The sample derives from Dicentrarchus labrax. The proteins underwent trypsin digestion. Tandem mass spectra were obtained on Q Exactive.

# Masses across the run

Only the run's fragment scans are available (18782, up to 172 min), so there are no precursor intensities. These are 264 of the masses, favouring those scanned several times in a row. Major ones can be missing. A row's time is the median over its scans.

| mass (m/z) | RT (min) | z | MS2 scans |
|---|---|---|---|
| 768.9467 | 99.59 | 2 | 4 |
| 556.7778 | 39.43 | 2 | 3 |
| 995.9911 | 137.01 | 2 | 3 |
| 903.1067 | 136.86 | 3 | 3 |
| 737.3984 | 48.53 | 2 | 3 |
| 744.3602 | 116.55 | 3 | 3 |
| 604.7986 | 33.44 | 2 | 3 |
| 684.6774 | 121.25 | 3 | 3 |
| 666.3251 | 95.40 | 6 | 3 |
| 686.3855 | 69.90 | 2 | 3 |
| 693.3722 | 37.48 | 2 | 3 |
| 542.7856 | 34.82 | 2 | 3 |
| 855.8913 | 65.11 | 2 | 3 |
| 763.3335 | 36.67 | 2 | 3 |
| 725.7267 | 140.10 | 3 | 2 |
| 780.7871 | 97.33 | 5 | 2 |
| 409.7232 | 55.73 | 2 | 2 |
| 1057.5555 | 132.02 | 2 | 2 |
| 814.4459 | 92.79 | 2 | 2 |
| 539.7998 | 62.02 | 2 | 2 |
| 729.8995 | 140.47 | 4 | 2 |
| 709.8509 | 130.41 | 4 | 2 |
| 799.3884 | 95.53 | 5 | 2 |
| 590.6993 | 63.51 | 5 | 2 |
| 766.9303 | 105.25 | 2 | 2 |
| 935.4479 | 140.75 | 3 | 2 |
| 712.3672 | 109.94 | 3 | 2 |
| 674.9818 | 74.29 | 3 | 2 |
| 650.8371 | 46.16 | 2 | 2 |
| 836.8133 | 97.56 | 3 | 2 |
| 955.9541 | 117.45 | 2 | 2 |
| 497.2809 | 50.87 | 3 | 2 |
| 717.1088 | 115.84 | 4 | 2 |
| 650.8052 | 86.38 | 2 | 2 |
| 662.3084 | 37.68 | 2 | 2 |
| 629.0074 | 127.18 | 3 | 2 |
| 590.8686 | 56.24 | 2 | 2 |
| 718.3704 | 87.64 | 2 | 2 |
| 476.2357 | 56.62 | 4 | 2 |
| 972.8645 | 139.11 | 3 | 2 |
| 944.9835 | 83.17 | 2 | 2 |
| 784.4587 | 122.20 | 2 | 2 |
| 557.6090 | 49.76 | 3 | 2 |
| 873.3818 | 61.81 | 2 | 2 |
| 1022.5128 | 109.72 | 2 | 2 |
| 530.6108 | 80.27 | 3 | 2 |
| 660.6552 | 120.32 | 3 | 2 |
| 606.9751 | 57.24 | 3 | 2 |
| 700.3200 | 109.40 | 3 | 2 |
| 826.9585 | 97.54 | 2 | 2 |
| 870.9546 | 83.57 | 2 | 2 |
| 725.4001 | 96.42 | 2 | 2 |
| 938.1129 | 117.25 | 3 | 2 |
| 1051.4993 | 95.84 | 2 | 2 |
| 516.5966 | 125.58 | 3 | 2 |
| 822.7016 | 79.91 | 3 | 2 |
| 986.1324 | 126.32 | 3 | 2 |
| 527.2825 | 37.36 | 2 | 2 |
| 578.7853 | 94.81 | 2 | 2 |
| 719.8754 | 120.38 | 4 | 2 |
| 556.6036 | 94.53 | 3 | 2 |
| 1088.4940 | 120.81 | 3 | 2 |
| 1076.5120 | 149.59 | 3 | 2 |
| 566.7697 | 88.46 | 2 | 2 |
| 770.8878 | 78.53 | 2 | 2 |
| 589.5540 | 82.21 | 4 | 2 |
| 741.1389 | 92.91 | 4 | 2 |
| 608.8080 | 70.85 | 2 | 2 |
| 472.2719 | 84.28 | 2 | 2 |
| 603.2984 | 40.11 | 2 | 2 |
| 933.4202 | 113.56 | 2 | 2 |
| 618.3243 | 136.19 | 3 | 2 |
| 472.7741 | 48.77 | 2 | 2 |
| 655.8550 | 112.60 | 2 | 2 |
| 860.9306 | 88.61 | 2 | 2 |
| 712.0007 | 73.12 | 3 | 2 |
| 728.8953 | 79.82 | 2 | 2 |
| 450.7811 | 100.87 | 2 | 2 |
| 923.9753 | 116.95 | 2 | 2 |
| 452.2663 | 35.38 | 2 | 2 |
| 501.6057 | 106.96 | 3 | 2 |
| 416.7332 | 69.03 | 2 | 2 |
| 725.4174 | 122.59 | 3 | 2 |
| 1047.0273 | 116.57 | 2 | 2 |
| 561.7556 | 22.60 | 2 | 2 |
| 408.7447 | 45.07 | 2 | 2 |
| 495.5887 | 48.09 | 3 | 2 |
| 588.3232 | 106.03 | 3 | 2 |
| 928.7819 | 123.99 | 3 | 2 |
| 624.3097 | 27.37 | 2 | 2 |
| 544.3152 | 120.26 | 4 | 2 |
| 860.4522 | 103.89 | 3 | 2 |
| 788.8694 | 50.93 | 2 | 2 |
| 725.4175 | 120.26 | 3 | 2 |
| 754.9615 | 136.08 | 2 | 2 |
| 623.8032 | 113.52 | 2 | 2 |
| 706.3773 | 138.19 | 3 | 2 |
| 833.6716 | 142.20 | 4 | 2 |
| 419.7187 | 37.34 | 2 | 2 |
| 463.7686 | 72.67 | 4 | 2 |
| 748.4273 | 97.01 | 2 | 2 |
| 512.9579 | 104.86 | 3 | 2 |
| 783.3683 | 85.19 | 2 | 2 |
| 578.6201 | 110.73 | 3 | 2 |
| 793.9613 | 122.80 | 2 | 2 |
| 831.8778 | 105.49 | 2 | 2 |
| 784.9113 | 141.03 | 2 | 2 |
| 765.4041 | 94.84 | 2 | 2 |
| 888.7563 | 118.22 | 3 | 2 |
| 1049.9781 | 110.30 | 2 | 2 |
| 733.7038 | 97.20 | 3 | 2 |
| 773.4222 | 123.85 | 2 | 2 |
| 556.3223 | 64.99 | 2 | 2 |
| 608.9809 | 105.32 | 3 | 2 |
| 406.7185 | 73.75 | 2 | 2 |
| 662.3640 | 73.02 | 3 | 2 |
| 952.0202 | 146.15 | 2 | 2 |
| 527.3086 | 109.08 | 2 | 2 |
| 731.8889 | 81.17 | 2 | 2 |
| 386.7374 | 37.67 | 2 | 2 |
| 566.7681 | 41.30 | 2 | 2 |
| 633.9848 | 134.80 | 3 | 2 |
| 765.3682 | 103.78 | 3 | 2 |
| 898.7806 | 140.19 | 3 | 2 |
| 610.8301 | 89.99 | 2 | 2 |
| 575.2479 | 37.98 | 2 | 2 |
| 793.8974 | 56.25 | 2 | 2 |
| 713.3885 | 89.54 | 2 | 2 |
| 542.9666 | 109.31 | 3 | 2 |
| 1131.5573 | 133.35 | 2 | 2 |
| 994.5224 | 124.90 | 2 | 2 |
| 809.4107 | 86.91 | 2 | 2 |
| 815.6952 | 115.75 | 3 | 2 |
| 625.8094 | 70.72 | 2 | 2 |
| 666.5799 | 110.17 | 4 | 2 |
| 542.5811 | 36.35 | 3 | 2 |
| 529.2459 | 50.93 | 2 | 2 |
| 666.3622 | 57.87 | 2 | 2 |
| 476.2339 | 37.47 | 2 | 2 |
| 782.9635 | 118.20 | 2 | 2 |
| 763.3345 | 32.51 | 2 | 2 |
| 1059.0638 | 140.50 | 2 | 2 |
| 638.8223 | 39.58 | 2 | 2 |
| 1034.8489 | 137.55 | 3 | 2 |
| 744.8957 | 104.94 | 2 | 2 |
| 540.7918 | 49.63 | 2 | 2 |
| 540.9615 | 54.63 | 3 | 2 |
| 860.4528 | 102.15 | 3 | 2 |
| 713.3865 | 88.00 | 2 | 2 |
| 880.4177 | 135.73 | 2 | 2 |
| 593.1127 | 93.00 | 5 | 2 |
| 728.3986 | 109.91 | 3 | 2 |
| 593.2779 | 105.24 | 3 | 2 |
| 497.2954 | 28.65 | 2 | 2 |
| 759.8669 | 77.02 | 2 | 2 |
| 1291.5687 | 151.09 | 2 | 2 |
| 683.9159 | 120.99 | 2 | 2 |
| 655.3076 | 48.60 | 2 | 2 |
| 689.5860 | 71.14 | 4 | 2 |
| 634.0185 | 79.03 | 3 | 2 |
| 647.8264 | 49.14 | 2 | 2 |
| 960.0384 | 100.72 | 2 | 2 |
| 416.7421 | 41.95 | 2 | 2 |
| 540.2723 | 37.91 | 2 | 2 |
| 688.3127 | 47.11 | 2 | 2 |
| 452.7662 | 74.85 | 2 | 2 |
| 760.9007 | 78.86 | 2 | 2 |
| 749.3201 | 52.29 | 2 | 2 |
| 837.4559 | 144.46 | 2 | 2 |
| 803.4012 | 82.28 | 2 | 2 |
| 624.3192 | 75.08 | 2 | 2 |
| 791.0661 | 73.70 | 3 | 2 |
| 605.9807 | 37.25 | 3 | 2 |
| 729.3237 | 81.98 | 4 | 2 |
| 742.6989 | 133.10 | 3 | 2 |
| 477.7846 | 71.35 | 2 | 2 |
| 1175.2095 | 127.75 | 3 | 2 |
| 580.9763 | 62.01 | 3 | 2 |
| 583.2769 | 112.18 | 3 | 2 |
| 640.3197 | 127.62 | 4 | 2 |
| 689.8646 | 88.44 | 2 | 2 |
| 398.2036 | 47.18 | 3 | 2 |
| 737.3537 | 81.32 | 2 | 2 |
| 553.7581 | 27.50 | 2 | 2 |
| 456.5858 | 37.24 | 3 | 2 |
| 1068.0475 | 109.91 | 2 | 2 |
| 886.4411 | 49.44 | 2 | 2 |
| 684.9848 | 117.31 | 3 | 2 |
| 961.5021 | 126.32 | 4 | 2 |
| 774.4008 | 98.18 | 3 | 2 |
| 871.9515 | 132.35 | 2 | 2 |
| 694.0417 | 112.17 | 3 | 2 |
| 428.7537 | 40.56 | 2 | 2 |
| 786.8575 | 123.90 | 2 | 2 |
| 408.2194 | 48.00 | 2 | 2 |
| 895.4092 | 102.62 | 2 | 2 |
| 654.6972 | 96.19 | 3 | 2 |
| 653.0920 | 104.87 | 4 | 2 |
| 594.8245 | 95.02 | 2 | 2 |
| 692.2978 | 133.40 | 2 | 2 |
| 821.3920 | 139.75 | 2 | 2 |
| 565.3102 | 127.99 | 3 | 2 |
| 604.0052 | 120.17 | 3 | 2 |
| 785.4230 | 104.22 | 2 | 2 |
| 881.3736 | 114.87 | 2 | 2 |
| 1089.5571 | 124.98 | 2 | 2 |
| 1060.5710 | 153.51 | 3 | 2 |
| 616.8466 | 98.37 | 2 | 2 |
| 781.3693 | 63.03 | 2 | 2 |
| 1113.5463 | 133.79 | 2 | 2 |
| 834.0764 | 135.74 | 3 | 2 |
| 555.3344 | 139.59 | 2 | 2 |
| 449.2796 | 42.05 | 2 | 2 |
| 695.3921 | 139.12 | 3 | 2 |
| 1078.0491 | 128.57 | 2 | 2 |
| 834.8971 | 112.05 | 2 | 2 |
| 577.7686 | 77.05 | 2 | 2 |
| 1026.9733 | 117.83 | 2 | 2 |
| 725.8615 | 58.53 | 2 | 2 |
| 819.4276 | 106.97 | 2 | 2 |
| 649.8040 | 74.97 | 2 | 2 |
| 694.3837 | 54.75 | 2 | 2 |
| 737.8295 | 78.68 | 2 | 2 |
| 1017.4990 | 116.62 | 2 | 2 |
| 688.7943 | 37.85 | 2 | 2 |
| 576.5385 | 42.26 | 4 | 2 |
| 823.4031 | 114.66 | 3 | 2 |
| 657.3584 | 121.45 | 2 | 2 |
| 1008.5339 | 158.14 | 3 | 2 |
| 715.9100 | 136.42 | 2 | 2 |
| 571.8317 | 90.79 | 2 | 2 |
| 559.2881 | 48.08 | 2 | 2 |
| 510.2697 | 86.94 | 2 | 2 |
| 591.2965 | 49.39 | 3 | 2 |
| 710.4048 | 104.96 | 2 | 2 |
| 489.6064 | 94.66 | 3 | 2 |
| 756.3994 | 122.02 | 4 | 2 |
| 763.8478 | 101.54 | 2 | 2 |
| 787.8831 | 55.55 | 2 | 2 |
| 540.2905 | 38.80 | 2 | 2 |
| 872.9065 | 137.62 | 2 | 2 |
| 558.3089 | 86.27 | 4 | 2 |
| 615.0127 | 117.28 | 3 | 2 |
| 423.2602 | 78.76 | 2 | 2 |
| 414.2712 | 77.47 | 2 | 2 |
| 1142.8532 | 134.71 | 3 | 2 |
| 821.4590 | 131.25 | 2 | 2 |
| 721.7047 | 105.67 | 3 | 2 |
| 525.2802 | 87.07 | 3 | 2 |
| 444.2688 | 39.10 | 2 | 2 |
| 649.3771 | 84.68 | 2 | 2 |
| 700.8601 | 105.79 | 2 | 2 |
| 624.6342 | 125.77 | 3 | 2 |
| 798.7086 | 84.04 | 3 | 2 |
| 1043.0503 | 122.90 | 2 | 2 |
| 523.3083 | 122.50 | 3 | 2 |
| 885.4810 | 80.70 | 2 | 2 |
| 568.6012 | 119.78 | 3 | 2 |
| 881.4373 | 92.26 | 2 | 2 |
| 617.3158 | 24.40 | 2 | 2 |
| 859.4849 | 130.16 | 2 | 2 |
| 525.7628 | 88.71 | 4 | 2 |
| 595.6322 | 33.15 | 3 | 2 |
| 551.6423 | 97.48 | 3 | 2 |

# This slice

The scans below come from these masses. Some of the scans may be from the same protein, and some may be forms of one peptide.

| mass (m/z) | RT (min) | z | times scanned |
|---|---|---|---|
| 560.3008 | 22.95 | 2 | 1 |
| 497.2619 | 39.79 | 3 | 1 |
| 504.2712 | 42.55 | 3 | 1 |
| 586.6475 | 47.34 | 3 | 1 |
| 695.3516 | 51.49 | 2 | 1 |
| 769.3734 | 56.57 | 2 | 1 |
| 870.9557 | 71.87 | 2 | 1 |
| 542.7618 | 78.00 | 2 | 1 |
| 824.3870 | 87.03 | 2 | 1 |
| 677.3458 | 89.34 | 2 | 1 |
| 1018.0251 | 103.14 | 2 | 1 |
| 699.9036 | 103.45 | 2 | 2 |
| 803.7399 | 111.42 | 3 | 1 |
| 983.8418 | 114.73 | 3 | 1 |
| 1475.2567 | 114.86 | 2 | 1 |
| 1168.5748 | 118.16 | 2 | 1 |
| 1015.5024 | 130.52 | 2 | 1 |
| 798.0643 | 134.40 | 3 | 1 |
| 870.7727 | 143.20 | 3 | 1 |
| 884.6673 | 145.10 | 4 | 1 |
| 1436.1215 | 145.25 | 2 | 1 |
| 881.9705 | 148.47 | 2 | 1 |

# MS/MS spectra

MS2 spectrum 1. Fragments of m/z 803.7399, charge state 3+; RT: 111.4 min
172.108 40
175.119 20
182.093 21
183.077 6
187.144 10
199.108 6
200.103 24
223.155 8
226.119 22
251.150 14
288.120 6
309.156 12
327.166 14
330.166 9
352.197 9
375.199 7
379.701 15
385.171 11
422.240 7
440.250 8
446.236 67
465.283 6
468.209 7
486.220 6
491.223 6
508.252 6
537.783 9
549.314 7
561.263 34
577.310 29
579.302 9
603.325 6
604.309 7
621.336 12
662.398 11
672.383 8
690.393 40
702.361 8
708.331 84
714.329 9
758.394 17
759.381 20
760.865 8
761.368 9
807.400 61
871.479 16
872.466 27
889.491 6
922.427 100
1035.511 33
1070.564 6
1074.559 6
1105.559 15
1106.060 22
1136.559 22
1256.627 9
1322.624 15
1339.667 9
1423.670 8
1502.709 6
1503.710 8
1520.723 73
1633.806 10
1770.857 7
Proposed sequence: QAPQTIHLPTGETLDVFDAAER
Match confidence: high, 99%
Fragment ions: y_1 175.119; y_3 375.199; y_4 446.236; y_5 561.263; y_6 708.331; y_7 807.400; y_8 922.427; y_9 1035.511; y_10 1136.559; y_12 1322.624; y_13 1423.670; y_14 1520.723; y_14^2+ 760.865; y_15 1633.806; y_16 1770.857; y_20^2+ 1105.559; b_2 200.103; b_8 889.491; y_14-H2O 1502.709; y_14-NH3 1503.710; b_2-H2O 182.093; b_2-NH3 183.077; b_5-H2O 508.252; b_6-H2O 621.336; b_7-H2O 758.394; b_7-NH3 759.381; b_7-H2O^2+ 379.701; b_8-H2O 871.479; b_8-NH3 872.466; b_10-NH3 1070.564; b_12-NH3 1256.627; a_2 172.108; internal PT 199.108; internal IH-CO 223.155; internal PQ 226.119; internal IH 251.150; internal TGE 288.120; internal PQT-H2O 309.156; internal PQT 327.166; internal TLD 330.166; internal TIH 352.197; internal PTGE 385.171; internal PQTI 440.250; internal TIHL 465.283; internal PTGET 486.220; internal PQTIH 577.310; internal PQTIHL 690.393; y_14^2+ isotope 761.368; y_20^2+ isotope 1106.060

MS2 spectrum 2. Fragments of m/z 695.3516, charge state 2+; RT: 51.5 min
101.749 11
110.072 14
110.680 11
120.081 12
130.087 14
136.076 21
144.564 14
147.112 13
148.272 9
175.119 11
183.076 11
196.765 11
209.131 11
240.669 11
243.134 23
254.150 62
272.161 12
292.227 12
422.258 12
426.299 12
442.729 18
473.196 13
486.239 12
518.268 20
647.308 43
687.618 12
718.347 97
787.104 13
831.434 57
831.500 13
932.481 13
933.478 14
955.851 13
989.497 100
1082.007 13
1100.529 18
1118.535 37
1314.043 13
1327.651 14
Proposed sequence: ASLEGTLAETQNR
Match confidence: high, 99%
Fragment ions: y_1 175.119; y_4 518.268; y_5 647.308; y_6 718.347; y_7 831.434; y_8 932.481; y_9 989.497; y_10 1118.535; b_3 272.161; y_10-H2O 1100.529; b_3-H2O 254.150; internal LE 243.134; internal ETQN 473.196; y_8 isotope 933.478

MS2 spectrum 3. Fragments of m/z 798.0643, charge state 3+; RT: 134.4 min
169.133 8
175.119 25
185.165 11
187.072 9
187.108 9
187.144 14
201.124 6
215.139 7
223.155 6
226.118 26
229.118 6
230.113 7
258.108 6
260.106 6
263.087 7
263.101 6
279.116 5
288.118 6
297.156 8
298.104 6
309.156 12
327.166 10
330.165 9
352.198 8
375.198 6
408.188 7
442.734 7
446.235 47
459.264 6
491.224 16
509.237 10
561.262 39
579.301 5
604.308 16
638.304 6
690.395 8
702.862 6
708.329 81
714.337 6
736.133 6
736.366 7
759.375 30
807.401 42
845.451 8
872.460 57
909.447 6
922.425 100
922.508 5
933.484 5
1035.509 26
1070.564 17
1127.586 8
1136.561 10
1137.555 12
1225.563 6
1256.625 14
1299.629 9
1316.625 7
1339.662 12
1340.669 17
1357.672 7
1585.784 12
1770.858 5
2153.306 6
Against scan 1, the neutral mass is about 17.03 Da lighter. The peaks in common include scan 1's y_4, y_5, y_6, y_7, y_8, y_9, y_10 and y_16. Moved by the same mass: that scan's b_8 to 872.460.
Proposed sequence: [Gln->pyro-Glu]-QAPQTIHLPTGETLDVFDAAER
Match confidence: high, 99%
Fragment ions: y_1 175.119; y_3 375.198; y_4 446.235; y_5 561.262; y_6 708.329; y_7 807.401; y_8 922.425; y_9 1035.509; y_10 1136.561; y_16 1770.858; b_4 408.188; b_5 509.237; b_7 759.375; b_8 872.460; b_10 1070.564; b_11 1127.586; b_12 1256.625; b_13 1357.672; b_15 1585.784; b_3-NH3 263.101; b_5-H2O 491.224; b_6-H2O 604.308; b_13-H2O 1339.662; internal GE 187.072; internal TI-CO 187.144; internal LD-CO 201.124; internal TI 215.139; internal PQ 226.118; internal LD 229.118; internal QT 230.113; internal DAA 258.108; internal TGE 288.118; internal APQ 297.156; internal PQT-H2O 309.156; internal PQT 327.166; internal TLD 330.165; internal TIH 352.198; internal PQTIHL 690.395; y_10 isotope 1137.555; b_13-H2O isotope 1340.669

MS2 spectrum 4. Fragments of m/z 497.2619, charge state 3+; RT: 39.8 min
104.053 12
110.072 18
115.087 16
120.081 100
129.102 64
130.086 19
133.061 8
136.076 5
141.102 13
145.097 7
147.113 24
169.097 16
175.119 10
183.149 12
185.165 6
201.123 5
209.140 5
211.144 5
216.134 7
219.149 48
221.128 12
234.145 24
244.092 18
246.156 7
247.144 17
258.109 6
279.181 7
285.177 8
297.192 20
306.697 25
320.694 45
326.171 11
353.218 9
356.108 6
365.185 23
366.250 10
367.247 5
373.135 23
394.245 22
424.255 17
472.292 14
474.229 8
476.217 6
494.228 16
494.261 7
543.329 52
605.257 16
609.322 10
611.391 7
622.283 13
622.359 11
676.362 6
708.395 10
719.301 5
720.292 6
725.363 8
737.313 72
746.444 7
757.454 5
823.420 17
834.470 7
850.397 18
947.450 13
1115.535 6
Proposed sequence: FVKPAPIDQEMSK
Match confidence: high, 99%
Fragment ions: y_1 147.113; y_2 234.145; y_3 365.185; y_4 494.228; y_5 622.283; y_6 737.313; y_7 850.397; y_8 947.450; y_8^2+ 474.229; y_10 1115.535; b_2 247.144; b_4 472.292; b_5 543.329; b_6^2+ 320.694; y_1-H2O 129.102; y_1-NH3 130.086; y_2-H2O 216.134; y_4-H2O 476.217; y_5-NH3 605.257; y_6-H2O 719.301; y_6-NH3 720.292; a_2 219.149; internal PA-CO 141.102; internal PA 169.097; internal PI-CO 183.149; internal PI 211.144; internal DQ 244.092; internal QE 258.109; internal KPA 297.192; internal PID 326.171; internal DQE 373.135; internal KPAP 394.245; internal PAPID 494.261; M immonium 104.053; F immonium 120.081

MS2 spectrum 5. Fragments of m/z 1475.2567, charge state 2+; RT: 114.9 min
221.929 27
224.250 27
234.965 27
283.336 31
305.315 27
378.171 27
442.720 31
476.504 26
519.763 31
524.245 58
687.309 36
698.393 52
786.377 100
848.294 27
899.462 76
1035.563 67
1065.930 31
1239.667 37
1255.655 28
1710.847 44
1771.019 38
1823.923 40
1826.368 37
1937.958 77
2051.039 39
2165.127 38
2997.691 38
Proposed sequence: SIHDAYVLLNLGDSVTTDHISPAGNIAR
Match confidence: fairly high, 90%
Fragment ions: y_7 698.393; y_10 1035.563; y_17 1710.847; y_18 1823.923; y_19 1937.958; y_20 2051.039; b_5 524.245; b_6 687.309; b_7 786.377; b_8 899.462; b_11 1239.667

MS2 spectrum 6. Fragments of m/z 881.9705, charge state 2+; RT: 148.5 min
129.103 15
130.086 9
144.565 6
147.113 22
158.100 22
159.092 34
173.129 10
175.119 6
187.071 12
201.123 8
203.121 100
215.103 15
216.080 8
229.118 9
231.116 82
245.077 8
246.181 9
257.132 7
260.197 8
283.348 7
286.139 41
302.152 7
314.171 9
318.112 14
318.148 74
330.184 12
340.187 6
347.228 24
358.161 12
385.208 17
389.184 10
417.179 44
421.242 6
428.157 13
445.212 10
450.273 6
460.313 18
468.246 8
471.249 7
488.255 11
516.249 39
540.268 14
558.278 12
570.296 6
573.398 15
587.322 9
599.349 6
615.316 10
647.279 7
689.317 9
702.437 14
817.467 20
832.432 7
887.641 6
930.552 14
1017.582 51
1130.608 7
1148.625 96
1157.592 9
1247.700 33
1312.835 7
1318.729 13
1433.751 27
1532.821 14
Proposed sequence: MVVDAVMSLDELLSLK
Match confidence: high, 99%
Fragment ions: y_1 147.113; y_2 260.197; y_3 347.228; y_4 460.313; y_5 573.398; y_6 702.437; y_7 817.467; y_8 930.552; y_9 1017.582; y_10 1148.625; y_11 1247.700; y_12 1318.729; y_13 1433.751; y_14 1532.821; b_2 231.116; b_3 330.184; b_4 445.212; b_5 516.249; b_6 615.316; y_1-H2O 129.103; y_1-NH3 130.086; y_10-H2O 1130.608; a_2 203.121; a_5 488.255; a_6 587.322; internal SL-CO 173.129; internal DA 187.071; internal SL 201.123; internal VD 215.103; internal LD 229.118; internal DE 245.077; internal VDA 286.139; internal AVM 302.152; internal VVD 314.171; internal VMS 318.148; internal LDE 358.161; internal VVDA 385.208; internal AVMS 389.184; internal DAVM 417.179

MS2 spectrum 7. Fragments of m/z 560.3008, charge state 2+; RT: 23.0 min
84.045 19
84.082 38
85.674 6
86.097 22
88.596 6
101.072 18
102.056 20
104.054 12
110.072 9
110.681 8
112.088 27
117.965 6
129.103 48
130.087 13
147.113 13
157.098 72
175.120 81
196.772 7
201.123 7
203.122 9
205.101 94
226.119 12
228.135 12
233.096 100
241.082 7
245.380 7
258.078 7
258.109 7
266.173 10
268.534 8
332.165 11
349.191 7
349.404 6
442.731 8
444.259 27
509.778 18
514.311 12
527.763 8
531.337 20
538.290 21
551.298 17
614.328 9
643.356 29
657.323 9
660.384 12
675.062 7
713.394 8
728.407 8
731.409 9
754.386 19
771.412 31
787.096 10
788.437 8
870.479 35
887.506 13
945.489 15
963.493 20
Proposed sequence: TMVQESLRR
Match confidence: high, 99%
Fragment ions: y_1 175.120; y_4 531.337; y_4^2+ 266.173; y_5 660.384; y_6 788.437; y_7 887.506; y_7^2+ 444.259; y_8^2+ 509.778; b_2 233.096; b_3 332.165; b_8 945.489; y_4-NH3 514.311; y_5-NH3 643.356; y_6-NH3 771.412; y_7-NH3 870.479; a_2 205.101; parent-H2O^2+ 551.298; internal SL 201.123; internal VQ 228.135; internal QE 258.109; E-H2O immonium 84.045; L/I immonium 86.097; Q immonium 101.072; E immonium 102.056; M immonium 104.054; R-NH3 immonium 112.088

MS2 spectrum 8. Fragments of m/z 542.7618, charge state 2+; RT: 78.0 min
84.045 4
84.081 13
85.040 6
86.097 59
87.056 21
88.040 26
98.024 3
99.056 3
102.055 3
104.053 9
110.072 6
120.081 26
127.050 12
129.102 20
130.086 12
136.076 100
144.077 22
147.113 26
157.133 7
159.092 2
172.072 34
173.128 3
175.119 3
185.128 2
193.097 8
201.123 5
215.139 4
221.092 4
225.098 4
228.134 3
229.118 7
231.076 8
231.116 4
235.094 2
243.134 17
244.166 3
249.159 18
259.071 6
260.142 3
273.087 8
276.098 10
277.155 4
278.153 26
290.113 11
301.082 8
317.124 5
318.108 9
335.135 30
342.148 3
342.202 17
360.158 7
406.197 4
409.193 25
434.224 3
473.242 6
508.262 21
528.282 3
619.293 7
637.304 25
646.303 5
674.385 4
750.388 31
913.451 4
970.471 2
Proposed sequence: NGYLEVMMK
Match confidence: high, 99%
Fragment ions: y_1 147.113; y_2 278.153; y_3 409.193; y_4 508.262; y_5 637.304; y_6 750.388; y_7 913.451; y_8 970.471; b_2 172.072; b_3 335.135; y_1-H2O 129.102; y_1-NH3 130.086; y_2-H2O 260.142; y_5-H2O 619.293; b_3-H2O 317.124; b_3-NH3 318.108; a_1 87.056; a_2 144.077; internal GY-CO 193.097; internal EV-CO 201.123; internal LE-CO 215.139; internal GY 221.092; internal EV 229.118; internal VM 231.116; internal LE 243.134; internal YL-CO 249.159; internal YL 277.155; internal EVM-H2O 342.148; internal LEV 342.202; internal EVM 360.158; internal YLE 406.197; internal LEVM 473.242; E-H2O immonium 84.045; K-NH3 immonium 84.081; L/I immonium 86.097; E immonium 102.055; M immonium 104.053; Y immonium 136.076

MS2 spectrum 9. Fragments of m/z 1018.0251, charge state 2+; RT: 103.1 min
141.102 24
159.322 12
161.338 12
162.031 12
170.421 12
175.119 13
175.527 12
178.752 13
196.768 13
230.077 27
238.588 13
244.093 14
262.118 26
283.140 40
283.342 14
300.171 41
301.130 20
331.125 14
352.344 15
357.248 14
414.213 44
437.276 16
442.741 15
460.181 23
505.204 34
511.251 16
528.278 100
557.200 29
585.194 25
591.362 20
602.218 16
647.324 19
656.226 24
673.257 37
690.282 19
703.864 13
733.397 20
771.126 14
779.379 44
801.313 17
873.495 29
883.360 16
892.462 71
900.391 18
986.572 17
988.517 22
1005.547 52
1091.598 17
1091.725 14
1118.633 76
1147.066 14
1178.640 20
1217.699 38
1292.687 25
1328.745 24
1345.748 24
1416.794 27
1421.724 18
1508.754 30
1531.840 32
Proposed sequence: IWNLSENSTSSSTQLVLR
Match confidence: fairly high, 90%
Fragment ions: y_1 175.119; y_10 1091.598; y_11 1178.640; y_12 1292.687; y_13 1421.724; y_14 1508.754; b_2 300.171; b_3 414.213

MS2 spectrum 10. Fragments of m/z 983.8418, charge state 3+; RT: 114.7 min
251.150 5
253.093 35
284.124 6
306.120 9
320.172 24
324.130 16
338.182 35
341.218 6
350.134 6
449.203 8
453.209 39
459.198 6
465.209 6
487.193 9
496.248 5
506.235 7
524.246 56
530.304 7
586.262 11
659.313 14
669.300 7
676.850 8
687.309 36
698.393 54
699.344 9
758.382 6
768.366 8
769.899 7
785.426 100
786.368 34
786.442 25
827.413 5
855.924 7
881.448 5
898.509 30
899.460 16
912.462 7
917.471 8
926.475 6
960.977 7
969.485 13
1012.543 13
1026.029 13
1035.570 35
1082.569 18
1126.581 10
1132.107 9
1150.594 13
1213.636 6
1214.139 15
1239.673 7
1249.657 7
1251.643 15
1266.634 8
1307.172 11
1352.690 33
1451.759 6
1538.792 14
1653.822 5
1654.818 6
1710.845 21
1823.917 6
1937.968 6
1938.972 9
Same neutral mass as scan 5, in a different charge state and at about the same time. Shared peaks include that scan's b_6, b_8, b_11, y_7, y_10, y_17, y_18 and y_19.
Proposed sequence: SIHDAYVLLNLGDSVTTDHISPAGNIAR
Match confidence: high, 99%
Fragment ions: y_5 530.304; y_7 698.393; y_8 785.426; y_9 898.509; y_10 1035.570; y_11 1150.594; y_12 1251.643; y_13 1352.690; y_13^2+ 676.850; y_14 1451.759; y_15 1538.792; y_15^2+ 769.899; y_16 1653.822; y_16^2+ 827.413; y_17 1710.845; y_17^2+ 855.924; y_18 1823.917; y_18^2+ 912.462; y_19 1937.968; y_19^2+ 969.485; y_20^2+ 1026.029; y_21^2+ 1082.569; y_22^2+ 1132.107; y_23^2+ 1213.636; b_3 338.182; b_4 453.209; b_5 524.246; b_6 687.309; b_8 899.460; b_9 1012.543; b_10 1126.581; b_11 1239.673; y_19-NH3^2+ 960.977; b_3-H2O 320.172; b_5-H2O 506.235; b_6-H2O 669.300; b_7-H2O 768.366; b_8-H2O 881.448; a_5 496.248; a_6 659.313; internal IH 251.150; internal HD 253.093; internal HDA 324.130; internal LLN 341.218; internal DAY 350.134; internal DAYV 449.203; internal HDAY 487.193; y_23^2+ isotope 1214.139; y_16 isotope 1654.818; y_19 isotope 1938.972

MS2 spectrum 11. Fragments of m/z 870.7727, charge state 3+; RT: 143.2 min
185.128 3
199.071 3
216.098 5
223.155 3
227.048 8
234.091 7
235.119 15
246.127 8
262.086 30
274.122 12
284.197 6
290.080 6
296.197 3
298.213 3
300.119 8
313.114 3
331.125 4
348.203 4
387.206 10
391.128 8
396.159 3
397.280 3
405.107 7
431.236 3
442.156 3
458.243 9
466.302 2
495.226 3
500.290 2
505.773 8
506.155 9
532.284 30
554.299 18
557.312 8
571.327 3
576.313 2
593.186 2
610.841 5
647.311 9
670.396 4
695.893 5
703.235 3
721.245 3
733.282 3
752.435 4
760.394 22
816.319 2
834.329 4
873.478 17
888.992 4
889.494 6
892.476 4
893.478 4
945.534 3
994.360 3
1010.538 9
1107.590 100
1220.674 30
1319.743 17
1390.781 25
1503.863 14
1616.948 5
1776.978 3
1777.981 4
Proposed sequence: TC[Carbamidomethyl]EDSQLC[Carbamidomethyl]IIAVLPHILDTGAAGR
Match confidence: high, 99%
Fragment ions: y_5 431.236; y_6 532.284; y_7 647.311; y_8 760.394; y_9 873.478; y_10 1010.538; y_10^2+ 505.773; y_11 1107.590; y_11^2+ 554.299; y_12 1220.674; y_12^2+ 610.841; y_13 1319.743; y_14 1390.781; y_14^2+ 695.893; y_15 1503.863; y_15^2+ 752.435; y_16 1616.948; y_17 1776.978; y_17^2+ 888.992; y_18^2+ 945.534; b_2 262.086; b_3 391.128; b_4 506.155; b_5 593.186; b_6 721.245; b_7 834.329; b_8 994.360; b_6-H2O 703.235; b_7-H2O 816.319; a_2 234.091; internal IA 185.128; internal SQ 216.098; internal PH 235.119; internal LC[Carbamidomethyl]-CO 246.127; internal LC[Carbamidomethyl] 274.122; internal IAV 284.197; internal C[Carbamidomethyl]E 290.080; internal IIA 298.213; internal DSQ-H2O 313.114; internal DSQ 331.125; internal LPH 348.203; internal LC[Carbamidomethyl]I 387.206; internal IIAV 397.280; internal C[Carbamidomethyl]ED 405.107; internal C[Carbamidomethyl]IIA 458.243; internal LC[Carbamidomethyl]II 500.290; internal PHILD 576.313; y_17^2+ isotope 889.494; y_17 isotope 1777.981

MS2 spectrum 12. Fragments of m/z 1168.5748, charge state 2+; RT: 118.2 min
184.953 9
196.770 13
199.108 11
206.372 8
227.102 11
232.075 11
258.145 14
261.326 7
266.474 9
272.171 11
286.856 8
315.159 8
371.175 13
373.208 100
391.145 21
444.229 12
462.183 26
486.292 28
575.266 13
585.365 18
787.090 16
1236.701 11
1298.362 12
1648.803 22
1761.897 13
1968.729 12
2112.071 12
Proposed sequence: VMC[Carbamidomethyl]AILENYQTEEGIVIPEK
Match confidence: fairly high, 90%
Fragment ions: y_3 373.208; y_4 486.292; y_5 585.365; y_14 1648.803; y_15 1761.897; b_3 391.145; b_4 462.183; b_5 575.266; y_2-H2O 258.145; internal PE-CO 199.108; internal PE 227.102; internal C[Carbamidomethyl]A 232.075

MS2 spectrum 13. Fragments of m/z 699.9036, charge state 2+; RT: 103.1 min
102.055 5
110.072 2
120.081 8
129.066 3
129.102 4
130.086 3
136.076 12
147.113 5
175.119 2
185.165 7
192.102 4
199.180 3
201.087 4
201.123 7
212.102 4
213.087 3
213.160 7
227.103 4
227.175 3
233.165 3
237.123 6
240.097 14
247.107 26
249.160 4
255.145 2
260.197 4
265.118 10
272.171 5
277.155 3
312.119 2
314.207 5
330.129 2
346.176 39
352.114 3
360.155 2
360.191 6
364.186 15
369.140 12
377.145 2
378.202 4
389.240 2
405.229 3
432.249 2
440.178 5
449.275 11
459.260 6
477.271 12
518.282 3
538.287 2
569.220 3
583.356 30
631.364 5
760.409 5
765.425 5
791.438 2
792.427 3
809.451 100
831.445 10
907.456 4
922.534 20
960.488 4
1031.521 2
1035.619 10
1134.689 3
Proposed sequence: YTVIIPEPLTPR
Match confidence: high, 99%
Fragment ions: y_1 175.119; y_2 272.171; y_5 583.356; y_7 809.451; y_7^2+ 405.229; y_8 922.534; y_9 1035.619; y_10 1134.689; b_2 265.118; b_3 364.186; b_4 477.271; y_2-NH3 255.145; y_7-H2O 791.438; y_7-NH3 792.427; b_2-H2O 247.107; b_3-H2O 346.176; b_4-H2O 459.260; a_2 237.123; a_4 449.275; internal VI-CO 185.165; internal II-CO 199.180; internal TV 201.123; internal VI 213.160; internal PE 227.103; internal II 227.175; internal TVI 314.207; internal PEPLT 538.287; E immonium 102.055; Y immonium 136.076

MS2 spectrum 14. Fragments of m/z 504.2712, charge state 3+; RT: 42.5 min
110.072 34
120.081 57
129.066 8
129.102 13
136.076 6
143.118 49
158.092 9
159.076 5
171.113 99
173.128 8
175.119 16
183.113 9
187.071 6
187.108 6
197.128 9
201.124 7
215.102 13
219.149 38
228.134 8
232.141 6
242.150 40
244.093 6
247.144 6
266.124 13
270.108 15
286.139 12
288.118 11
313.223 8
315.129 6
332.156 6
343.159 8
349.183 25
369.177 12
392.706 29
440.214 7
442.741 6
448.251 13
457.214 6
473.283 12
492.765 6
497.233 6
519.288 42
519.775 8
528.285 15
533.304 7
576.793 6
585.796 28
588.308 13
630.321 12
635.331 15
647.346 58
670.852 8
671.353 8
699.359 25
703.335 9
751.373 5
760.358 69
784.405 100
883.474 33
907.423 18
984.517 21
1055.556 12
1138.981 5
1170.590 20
Proposed sequence: LGAVDATVHQAVSSR
Match confidence: high, 99%
Fragment ions: y_1 175.119; y_3 349.183; y_4 448.251; y_5 519.288; y_6 647.346; y_7 784.405; y_7^2+ 392.706; y_8 883.474; y_9 984.517; y_9^2+ 492.765; y_10 1055.556; y_10^2+ 528.285; y_11 1170.590; y_11^2+ 585.796; y_12^2+ 635.331; y_13^2+ 670.852; y_14^2+ 699.359; b_2 171.113; b_3 242.150; y_1-NH3 158.092; y_3-NH3 332.156; y_6-NH3 630.321; y_10-NH3^2+ 519.775; y_11-H2O^2+ 576.793; a_2 143.118; internal GA 129.066; internal DA-CO 159.076; internal TV-CO 173.128; internal TV-H2O 183.113; internal DA 187.071; internal VS 187.108; internal TV 201.124; internal VD 215.102; internal GAV 228.134; internal HQ 266.124; internal DAT-H2O 270.108; internal AVD 286.139; internal DAT 288.118; internal GAVD 343.159; H immonium 110.072; y_13^2+ isotope 671.353

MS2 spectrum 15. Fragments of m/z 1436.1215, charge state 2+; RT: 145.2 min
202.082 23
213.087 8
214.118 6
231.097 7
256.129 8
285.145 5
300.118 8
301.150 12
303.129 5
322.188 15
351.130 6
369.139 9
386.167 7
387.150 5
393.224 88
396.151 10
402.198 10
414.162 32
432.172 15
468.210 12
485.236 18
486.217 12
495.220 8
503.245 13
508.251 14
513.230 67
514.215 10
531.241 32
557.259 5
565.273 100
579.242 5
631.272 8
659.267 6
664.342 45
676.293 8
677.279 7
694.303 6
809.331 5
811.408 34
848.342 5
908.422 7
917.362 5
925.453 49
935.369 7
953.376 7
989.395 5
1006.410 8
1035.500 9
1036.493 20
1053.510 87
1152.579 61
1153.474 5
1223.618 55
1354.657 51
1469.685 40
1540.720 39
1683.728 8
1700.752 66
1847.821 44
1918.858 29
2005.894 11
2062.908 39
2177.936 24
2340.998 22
Proposed sequence: ETSNVYDGSAFC[Carbamidomethyl]ADMAVQNFVGDAFR
Match confidence: high, 99%
Fragment ions: y_2 322.188; y_3 393.224; y_4 508.251; y_5 565.273; y_6 664.342; y_7 811.408; y_8 925.453; y_9 1053.510; y_10 1152.579; y_11 1223.618; y_12 1354.657; y_13 1469.685; y_14 1540.720; y_15 1700.752; y_16 1847.821; y_17 1918.858; y_18 2005.894; y_19 2062.908; y_20 2177.936; y_21 2340.998; b_2 231.097; b_4 432.172; b_5 531.241; b_6 694.303; b_7 809.331; b_9 953.376; y_8-NH3 908.422; y_9-H2O 1035.500; y_9-NH3 1036.493; y_15-NH3 1683.728; b_2-H2O 213.087; b_3-H2O 300.118; b_4-H2O 414.162; b_5-H2O 513.230; b_5-NH3 514.215; b_6-H2O 676.293; b_6-NH3 677.279; b_8-H2O 848.342; b_9-H2O 935.369; b_10-H2O 1006.410; b_11-H2O 1153.474; a_5 503.245; internal SN 202.082; internal NV 214.118; internal SNV 301.150; internal TSN 303.129; internal TSNV 402.198

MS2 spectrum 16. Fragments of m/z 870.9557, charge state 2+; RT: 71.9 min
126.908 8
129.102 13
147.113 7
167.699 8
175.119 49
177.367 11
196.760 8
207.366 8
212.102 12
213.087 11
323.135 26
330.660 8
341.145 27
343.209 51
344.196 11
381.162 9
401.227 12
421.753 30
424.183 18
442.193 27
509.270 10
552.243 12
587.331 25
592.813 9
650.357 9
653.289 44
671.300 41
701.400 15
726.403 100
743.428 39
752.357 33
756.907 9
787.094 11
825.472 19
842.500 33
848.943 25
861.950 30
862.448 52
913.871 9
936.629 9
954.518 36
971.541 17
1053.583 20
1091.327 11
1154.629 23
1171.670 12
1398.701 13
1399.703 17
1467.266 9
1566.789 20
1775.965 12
Proposed sequence: [Gln->pyro-Glu]-QTQTQTVEVPFRPAR
Match confidence: high, 99%
Fragment ions: y_1 175.119; y_3 343.209; y_6 743.428; y_7 842.500; y_7^2+ 421.753; y_8 971.541; y_11^2+ 650.357; b_2 213.087; b_3 341.145; b_4 442.193; b_6 671.300; b_12 1398.701; b_14 1566.789; y_6-NH3 726.403; y_7-NH3 825.472; y_8-NH3 954.518; y_9-NH3 1053.583; y_10-NH3 1154.629; b_3-H2O 323.135; b_4-H2O 424.183; b_5-H2O 552.243; b_6-H2O 653.289; b_7-H2O 752.357; parent-H2O^2+ 861.950; parent-NH3^2+ 862.448; internal VPF 344.196; internal PFR 401.227; b_12 isotope 1399.703

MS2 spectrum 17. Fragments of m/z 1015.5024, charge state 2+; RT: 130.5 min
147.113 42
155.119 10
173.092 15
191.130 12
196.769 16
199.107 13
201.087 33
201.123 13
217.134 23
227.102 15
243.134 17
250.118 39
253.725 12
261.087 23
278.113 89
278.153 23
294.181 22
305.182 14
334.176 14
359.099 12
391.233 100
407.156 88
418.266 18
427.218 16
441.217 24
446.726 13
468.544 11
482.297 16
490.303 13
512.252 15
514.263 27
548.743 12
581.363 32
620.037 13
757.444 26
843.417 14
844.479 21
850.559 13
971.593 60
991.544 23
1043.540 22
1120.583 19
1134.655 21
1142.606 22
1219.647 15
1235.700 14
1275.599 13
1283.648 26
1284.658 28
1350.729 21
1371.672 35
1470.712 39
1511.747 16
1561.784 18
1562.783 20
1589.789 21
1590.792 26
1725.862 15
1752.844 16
Proposed sequence: NYELC[Carbamidomethyl]DTYPTVLAVPFK
Match confidence: high, 99%
Fragment ions: y_1 147.113; y_2 294.181; y_3 391.233; y_4 490.303; y_9 971.593; y_10 1134.655; y_11 1235.700; y_12 1350.729; b_2 278.113; b_3 407.156; b_2-NH3 261.087; a_2 250.118; internal PTVLA 482.297; internal PTVLAV 581.363

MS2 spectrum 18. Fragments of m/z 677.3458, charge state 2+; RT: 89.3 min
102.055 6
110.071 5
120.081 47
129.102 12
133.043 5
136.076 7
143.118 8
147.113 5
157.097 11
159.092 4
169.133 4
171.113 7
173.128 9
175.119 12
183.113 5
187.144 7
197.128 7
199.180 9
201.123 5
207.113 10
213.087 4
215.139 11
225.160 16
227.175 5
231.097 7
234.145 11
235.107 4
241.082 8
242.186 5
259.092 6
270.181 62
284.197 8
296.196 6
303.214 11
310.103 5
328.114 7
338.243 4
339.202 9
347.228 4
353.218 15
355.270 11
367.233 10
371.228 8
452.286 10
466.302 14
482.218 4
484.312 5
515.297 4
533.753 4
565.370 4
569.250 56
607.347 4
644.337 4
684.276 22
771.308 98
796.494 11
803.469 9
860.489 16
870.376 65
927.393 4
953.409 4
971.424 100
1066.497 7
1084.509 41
Proposed sequence: VGILTVSDSC[Carbamidomethyl]FR
Match confidence: high, 99%
Fragment ions: y_1 175.119; y_3 482.218; y_4 569.250; y_5 684.276; y_6 771.308; y_7 870.376; y_8 971.424; y_9 1084.509; b_2 157.097; b_3 270.181; b_5 484.312; y_8-H2O 953.409; y_9-H2O 1066.497; y_9-H2O^2+ 533.753; b_5-H2O 466.302; b_6-H2O 565.370; a_2 129.102; a_3 242.186; internal GI-CO 143.118; internal GI 171.113; internal TV-CO 173.128; internal TV-H2O 183.113; internal LT-CO 187.144; internal LT-H2O 197.128; internal IL-CO 199.180; internal TV 201.123; internal LT 215.139; internal IL 227.175; internal GIL 284.197; F immonium 120.081; C(cam) immonium 133.043

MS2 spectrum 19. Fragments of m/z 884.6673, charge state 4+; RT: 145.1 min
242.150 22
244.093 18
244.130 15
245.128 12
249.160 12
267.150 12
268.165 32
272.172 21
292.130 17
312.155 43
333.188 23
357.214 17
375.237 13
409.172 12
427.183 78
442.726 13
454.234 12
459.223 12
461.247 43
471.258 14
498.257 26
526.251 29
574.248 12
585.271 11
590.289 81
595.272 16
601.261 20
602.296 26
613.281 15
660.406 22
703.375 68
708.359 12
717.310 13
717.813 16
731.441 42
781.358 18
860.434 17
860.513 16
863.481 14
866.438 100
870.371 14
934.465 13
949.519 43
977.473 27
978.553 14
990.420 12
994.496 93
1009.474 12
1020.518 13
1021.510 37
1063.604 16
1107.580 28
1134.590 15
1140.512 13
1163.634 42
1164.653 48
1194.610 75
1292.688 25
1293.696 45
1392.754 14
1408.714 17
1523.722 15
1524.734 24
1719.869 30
Proposed sequence: ATIANMC[Carbamidomethyl]PEYGATAAFFPVDDVSIQYLEQTGR
Match confidence: fairly high, 90%
Fragment ions: y_3 333.188; y_4 461.247; y_5 590.289; y_6 703.375; y_7 866.438; y_8 994.496; y_9 1107.580; y_10 1194.610; y_12 1408.714; y_13 1523.722; y_15 1719.869; y_15^2+ 860.434; b_4 357.214; b_5 471.258; b_6 602.296; y_8-NH3 977.473; b_3-H2O 268.165; b_5-NH3 454.234; b_6-NH3 585.271; internal IQ 242.150; internal ATA 244.130; internal FP 245.128; internal QY 292.130; internal PVD 312.155; internal PVDD 427.183; internal FPVD 459.223; internal PVDDV 526.251; internal PVDDVS 613.281; y_13 isotope 1524.734

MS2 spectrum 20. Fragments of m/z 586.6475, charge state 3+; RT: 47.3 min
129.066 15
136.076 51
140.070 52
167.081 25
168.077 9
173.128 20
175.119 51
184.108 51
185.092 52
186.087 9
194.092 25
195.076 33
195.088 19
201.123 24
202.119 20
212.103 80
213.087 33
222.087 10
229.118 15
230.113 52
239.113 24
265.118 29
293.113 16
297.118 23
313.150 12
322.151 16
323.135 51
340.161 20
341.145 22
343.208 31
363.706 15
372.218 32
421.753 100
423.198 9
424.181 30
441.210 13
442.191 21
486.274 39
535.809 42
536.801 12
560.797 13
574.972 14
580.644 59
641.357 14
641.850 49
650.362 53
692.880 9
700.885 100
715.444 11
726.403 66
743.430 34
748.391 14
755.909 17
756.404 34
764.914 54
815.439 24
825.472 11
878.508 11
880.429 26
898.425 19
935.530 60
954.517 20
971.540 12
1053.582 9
Against scan 16, the neutral mass is about 17.02 Da heavier. The peaks in common include scan 16's y_1, y_3, y_6, y_7^2+, y_8 and y_11^2+. Shifted by that mass: that scan's b_2 to 230.113.
Proposed sequence: QTQTQTVEVPFRPAR
Match confidence: high, 99%
Fragment ions: y_1 175.119; y_3 343.208; y_6 743.430; y_6^2+ 372.218; y_7^2+ 421.753; y_8 971.540; y_8^2+ 486.274; y_9^2+ 535.809; y_11^2+ 650.362; y_12^2+ 700.885; y_13^2+ 764.914; y_14^2+ 815.439; b_2 230.113; y_6-NH3 726.403; y_6-NH3^2+ 363.706; y_7-NH3 825.472; y_8-NH3 954.517; y_9-NH3 1053.582; y_11-H2O^2+ 641.357; y_11-NH3^2+ 641.850; y_13-H2O^2+ 755.909; y_13-NH3^2+ 756.404; b_2-H2O 212.103; b_2-NH3 213.087; b_3-H2O 340.161; b_3-NH3 341.145; b_4-H2O 441.210; b_4-NH3 442.191; b_8-H2O 898.425; a_2 202.119; parent-H2O^3+ 580.644; internal TV-CO 173.128; internal TV 201.123; internal VE 229.118

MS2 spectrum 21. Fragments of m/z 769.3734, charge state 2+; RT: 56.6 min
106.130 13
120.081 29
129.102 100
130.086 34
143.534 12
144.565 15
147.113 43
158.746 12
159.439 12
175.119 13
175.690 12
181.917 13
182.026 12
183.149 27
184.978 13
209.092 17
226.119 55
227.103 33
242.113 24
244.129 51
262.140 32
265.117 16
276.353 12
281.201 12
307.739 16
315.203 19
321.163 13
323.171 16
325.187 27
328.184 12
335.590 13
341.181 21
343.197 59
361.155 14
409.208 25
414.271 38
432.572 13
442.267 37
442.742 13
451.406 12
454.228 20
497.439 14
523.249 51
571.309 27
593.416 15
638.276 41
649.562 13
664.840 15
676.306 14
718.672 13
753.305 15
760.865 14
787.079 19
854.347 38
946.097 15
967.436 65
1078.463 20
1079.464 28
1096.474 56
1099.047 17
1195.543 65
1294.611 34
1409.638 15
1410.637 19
Proposed sequence: KDVVELTDDNFDK
Match confidence: high, 99%
Fragment ions: y_1 147.113; y_2 262.140; y_3 409.208; y_4 523.249; y_5 638.276; y_6 753.305; y_7 854.347; y_8 967.436; y_9 1096.474; y_10 1195.543; y_11 1294.611; y_12 1409.638; b_2 244.129; b_3 343.197; b_4 442.267; b_5 571.309; y_1-H2O 129.102; y_1-NH3 130.086; y_9-H2O 1078.463; y_9-NH3 1079.464; b_2-H2O 226.119; b_2-NH3 227.103; b_3-H2O 325.187; a_3 315.203; a_4 414.271; parent-NH3^2+ 760.865; internal VVE 328.184; F immonium 120.081; y_12 isotope 1410.637

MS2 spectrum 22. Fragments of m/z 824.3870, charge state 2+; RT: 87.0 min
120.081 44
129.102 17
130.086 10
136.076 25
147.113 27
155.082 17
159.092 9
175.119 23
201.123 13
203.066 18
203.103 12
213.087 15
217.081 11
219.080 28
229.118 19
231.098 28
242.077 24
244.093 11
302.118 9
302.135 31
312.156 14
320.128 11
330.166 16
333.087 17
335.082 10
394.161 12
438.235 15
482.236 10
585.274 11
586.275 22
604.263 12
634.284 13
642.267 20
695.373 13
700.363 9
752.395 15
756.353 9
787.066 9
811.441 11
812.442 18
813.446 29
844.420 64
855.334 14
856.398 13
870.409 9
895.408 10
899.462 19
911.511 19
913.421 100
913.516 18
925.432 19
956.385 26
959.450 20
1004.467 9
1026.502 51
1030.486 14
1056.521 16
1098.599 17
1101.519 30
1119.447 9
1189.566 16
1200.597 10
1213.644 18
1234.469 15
Proposed sequence: IDTEYIGTIC[Carbamidomethyl]GSYR
Match confidence: high, 99%
Fragment ions: y_1 175.119; y_4 482.236; y_5 642.267; y_7 856.398; y_8 913.421; y_9 1026.502; y_10 1189.566; b_2 229.118; b_3 330.166; y_8-H2O 895.408; b_3-H2O 312.156; b_5-H2O 604.263; a_2 201.123; internal TEY 394.161; Y immonium 136.076
Probably mixed in: M[Oxidation]ATEVAADPLGDEWK [z=2] - y_1 147.113; b_2 219.080; b_3 320.128; y_5 634.284; y_7 844.420; y_8 959.450; y_9 1030.486; y_10 1101.519; y_11 1200.597

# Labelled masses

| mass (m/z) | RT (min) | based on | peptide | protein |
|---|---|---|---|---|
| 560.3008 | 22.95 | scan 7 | TMVQESLRR | Urocanate hydratase (A0A8C4FDF0) |
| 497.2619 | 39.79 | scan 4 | FVKPAPIDQEMSK | sars1 |
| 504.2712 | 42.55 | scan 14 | LGAVDATVHQAVSSR | pdia6 |
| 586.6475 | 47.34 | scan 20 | QTQTQTVEVPFRPAR | Cytoplasmic aconitate hydratase (A0A8C4E7S4) |
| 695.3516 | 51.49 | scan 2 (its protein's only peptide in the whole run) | ASLEGTLAETQNR | IF rod domain-containing protein (A0A8C4DVU4) (rests on one peptide) |
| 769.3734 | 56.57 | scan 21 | KDVVELTDDNFDK | pdia6 |
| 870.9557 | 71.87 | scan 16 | [Gln->pyro-Glu]-QTQTQTVEVPFRPAR | Cytoplasmic aconitate hydratase (A0A8C4E7S4) |
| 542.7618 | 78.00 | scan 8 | NGYLEVMMK | pdia6 |
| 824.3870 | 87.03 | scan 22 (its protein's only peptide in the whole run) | IDTEYIGTIC[Carbamidomethyl]GSYR | polb (rests on one peptide) |
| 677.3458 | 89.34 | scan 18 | VGILTVSDSC[Carbamidomethyl]FR | Gephyrin (A0A8C4EKL2) |
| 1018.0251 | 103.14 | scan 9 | IWNLSENSTSSSTQLVLR | tbl1xr1a |
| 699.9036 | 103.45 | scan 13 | YTVIIPEPLTPR | Cytoplasmic aconitate hydratase (A0A8C4E7S4) |
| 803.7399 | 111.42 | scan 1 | QAPQTIHLPTGETLDVFDAAER | Cytoplasmic aconitate hydratase (A0A8C4E7S4) |
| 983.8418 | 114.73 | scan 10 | SIHDAYVLLNLGDSVTTDHISPAGNIAR | Cytoplasmic aconitate hydratase (A0A8C4E7S4) |
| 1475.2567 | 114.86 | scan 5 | SIHDAYVLLNLGDSVTTDHISPAGNIAR | Cytoplasmic aconitate hydratase (A0A8C4E7S4) |
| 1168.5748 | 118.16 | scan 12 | VMC[Carbamidomethyl]AILENYQTEEGIVIPEK | sars1 |
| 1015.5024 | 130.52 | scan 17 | NYELC[Carbamidomethyl]DTYPTVLAVPFK | mtm1 |
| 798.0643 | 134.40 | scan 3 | [Gln->pyro-Glu]-QAPQTIHLPTGETLDVFDAAER | Cytoplasmic aconitate hydratase (A0A8C4E7S4) |
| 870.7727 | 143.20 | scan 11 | TC[Carbamidomethyl]EDSQLC[Carbamidomethyl]IIAVLPHILDTGAAGR | pdia6 |
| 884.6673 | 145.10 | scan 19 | ATIANMC[Carbamidomethyl]PEYGATAAFFPVDDVSIQYLEQTGR | a variant or close relative of Cytoplasmic aconitate hydratase (A0A8C4E7S4) |
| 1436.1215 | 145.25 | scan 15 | ETSNVYDGSAFC[Carbamidomethyl]ADMAVQNFVGDAFR | Urocanate hydratase (A0A8C4FDF0) |
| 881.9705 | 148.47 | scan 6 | MVVDAVMSLDELLSLK | cct7 |

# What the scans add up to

- Scans 1, 3, 5, 10, 13, 16, 19 and 20: 5 peptides of Cytoplasmic aconitate hydratase (A0A8C4E7S4) or of its close relatives.
- Scans 4 and 12: 2 peptides of Serine--tRNA ligase, cytoplasmic (sars1, A0A8P4GMJ5). These scans cover residues 441-460 and 475-487 of its 521 residues.
- Scans 7 and 15: 2 peptides of Urocanate hydratase (A0A8C4FDF0). These scans cover residues 509-517 and 688-713 of its 807 residues.
- Scans 8, 11, 14 and 21: 4 peptides of Protein disulfide-isomerase A6 (pdia6, A0A8P4GEN7). These scans cover residues 169-181, 226-240 and 299-331 of its 450 residues.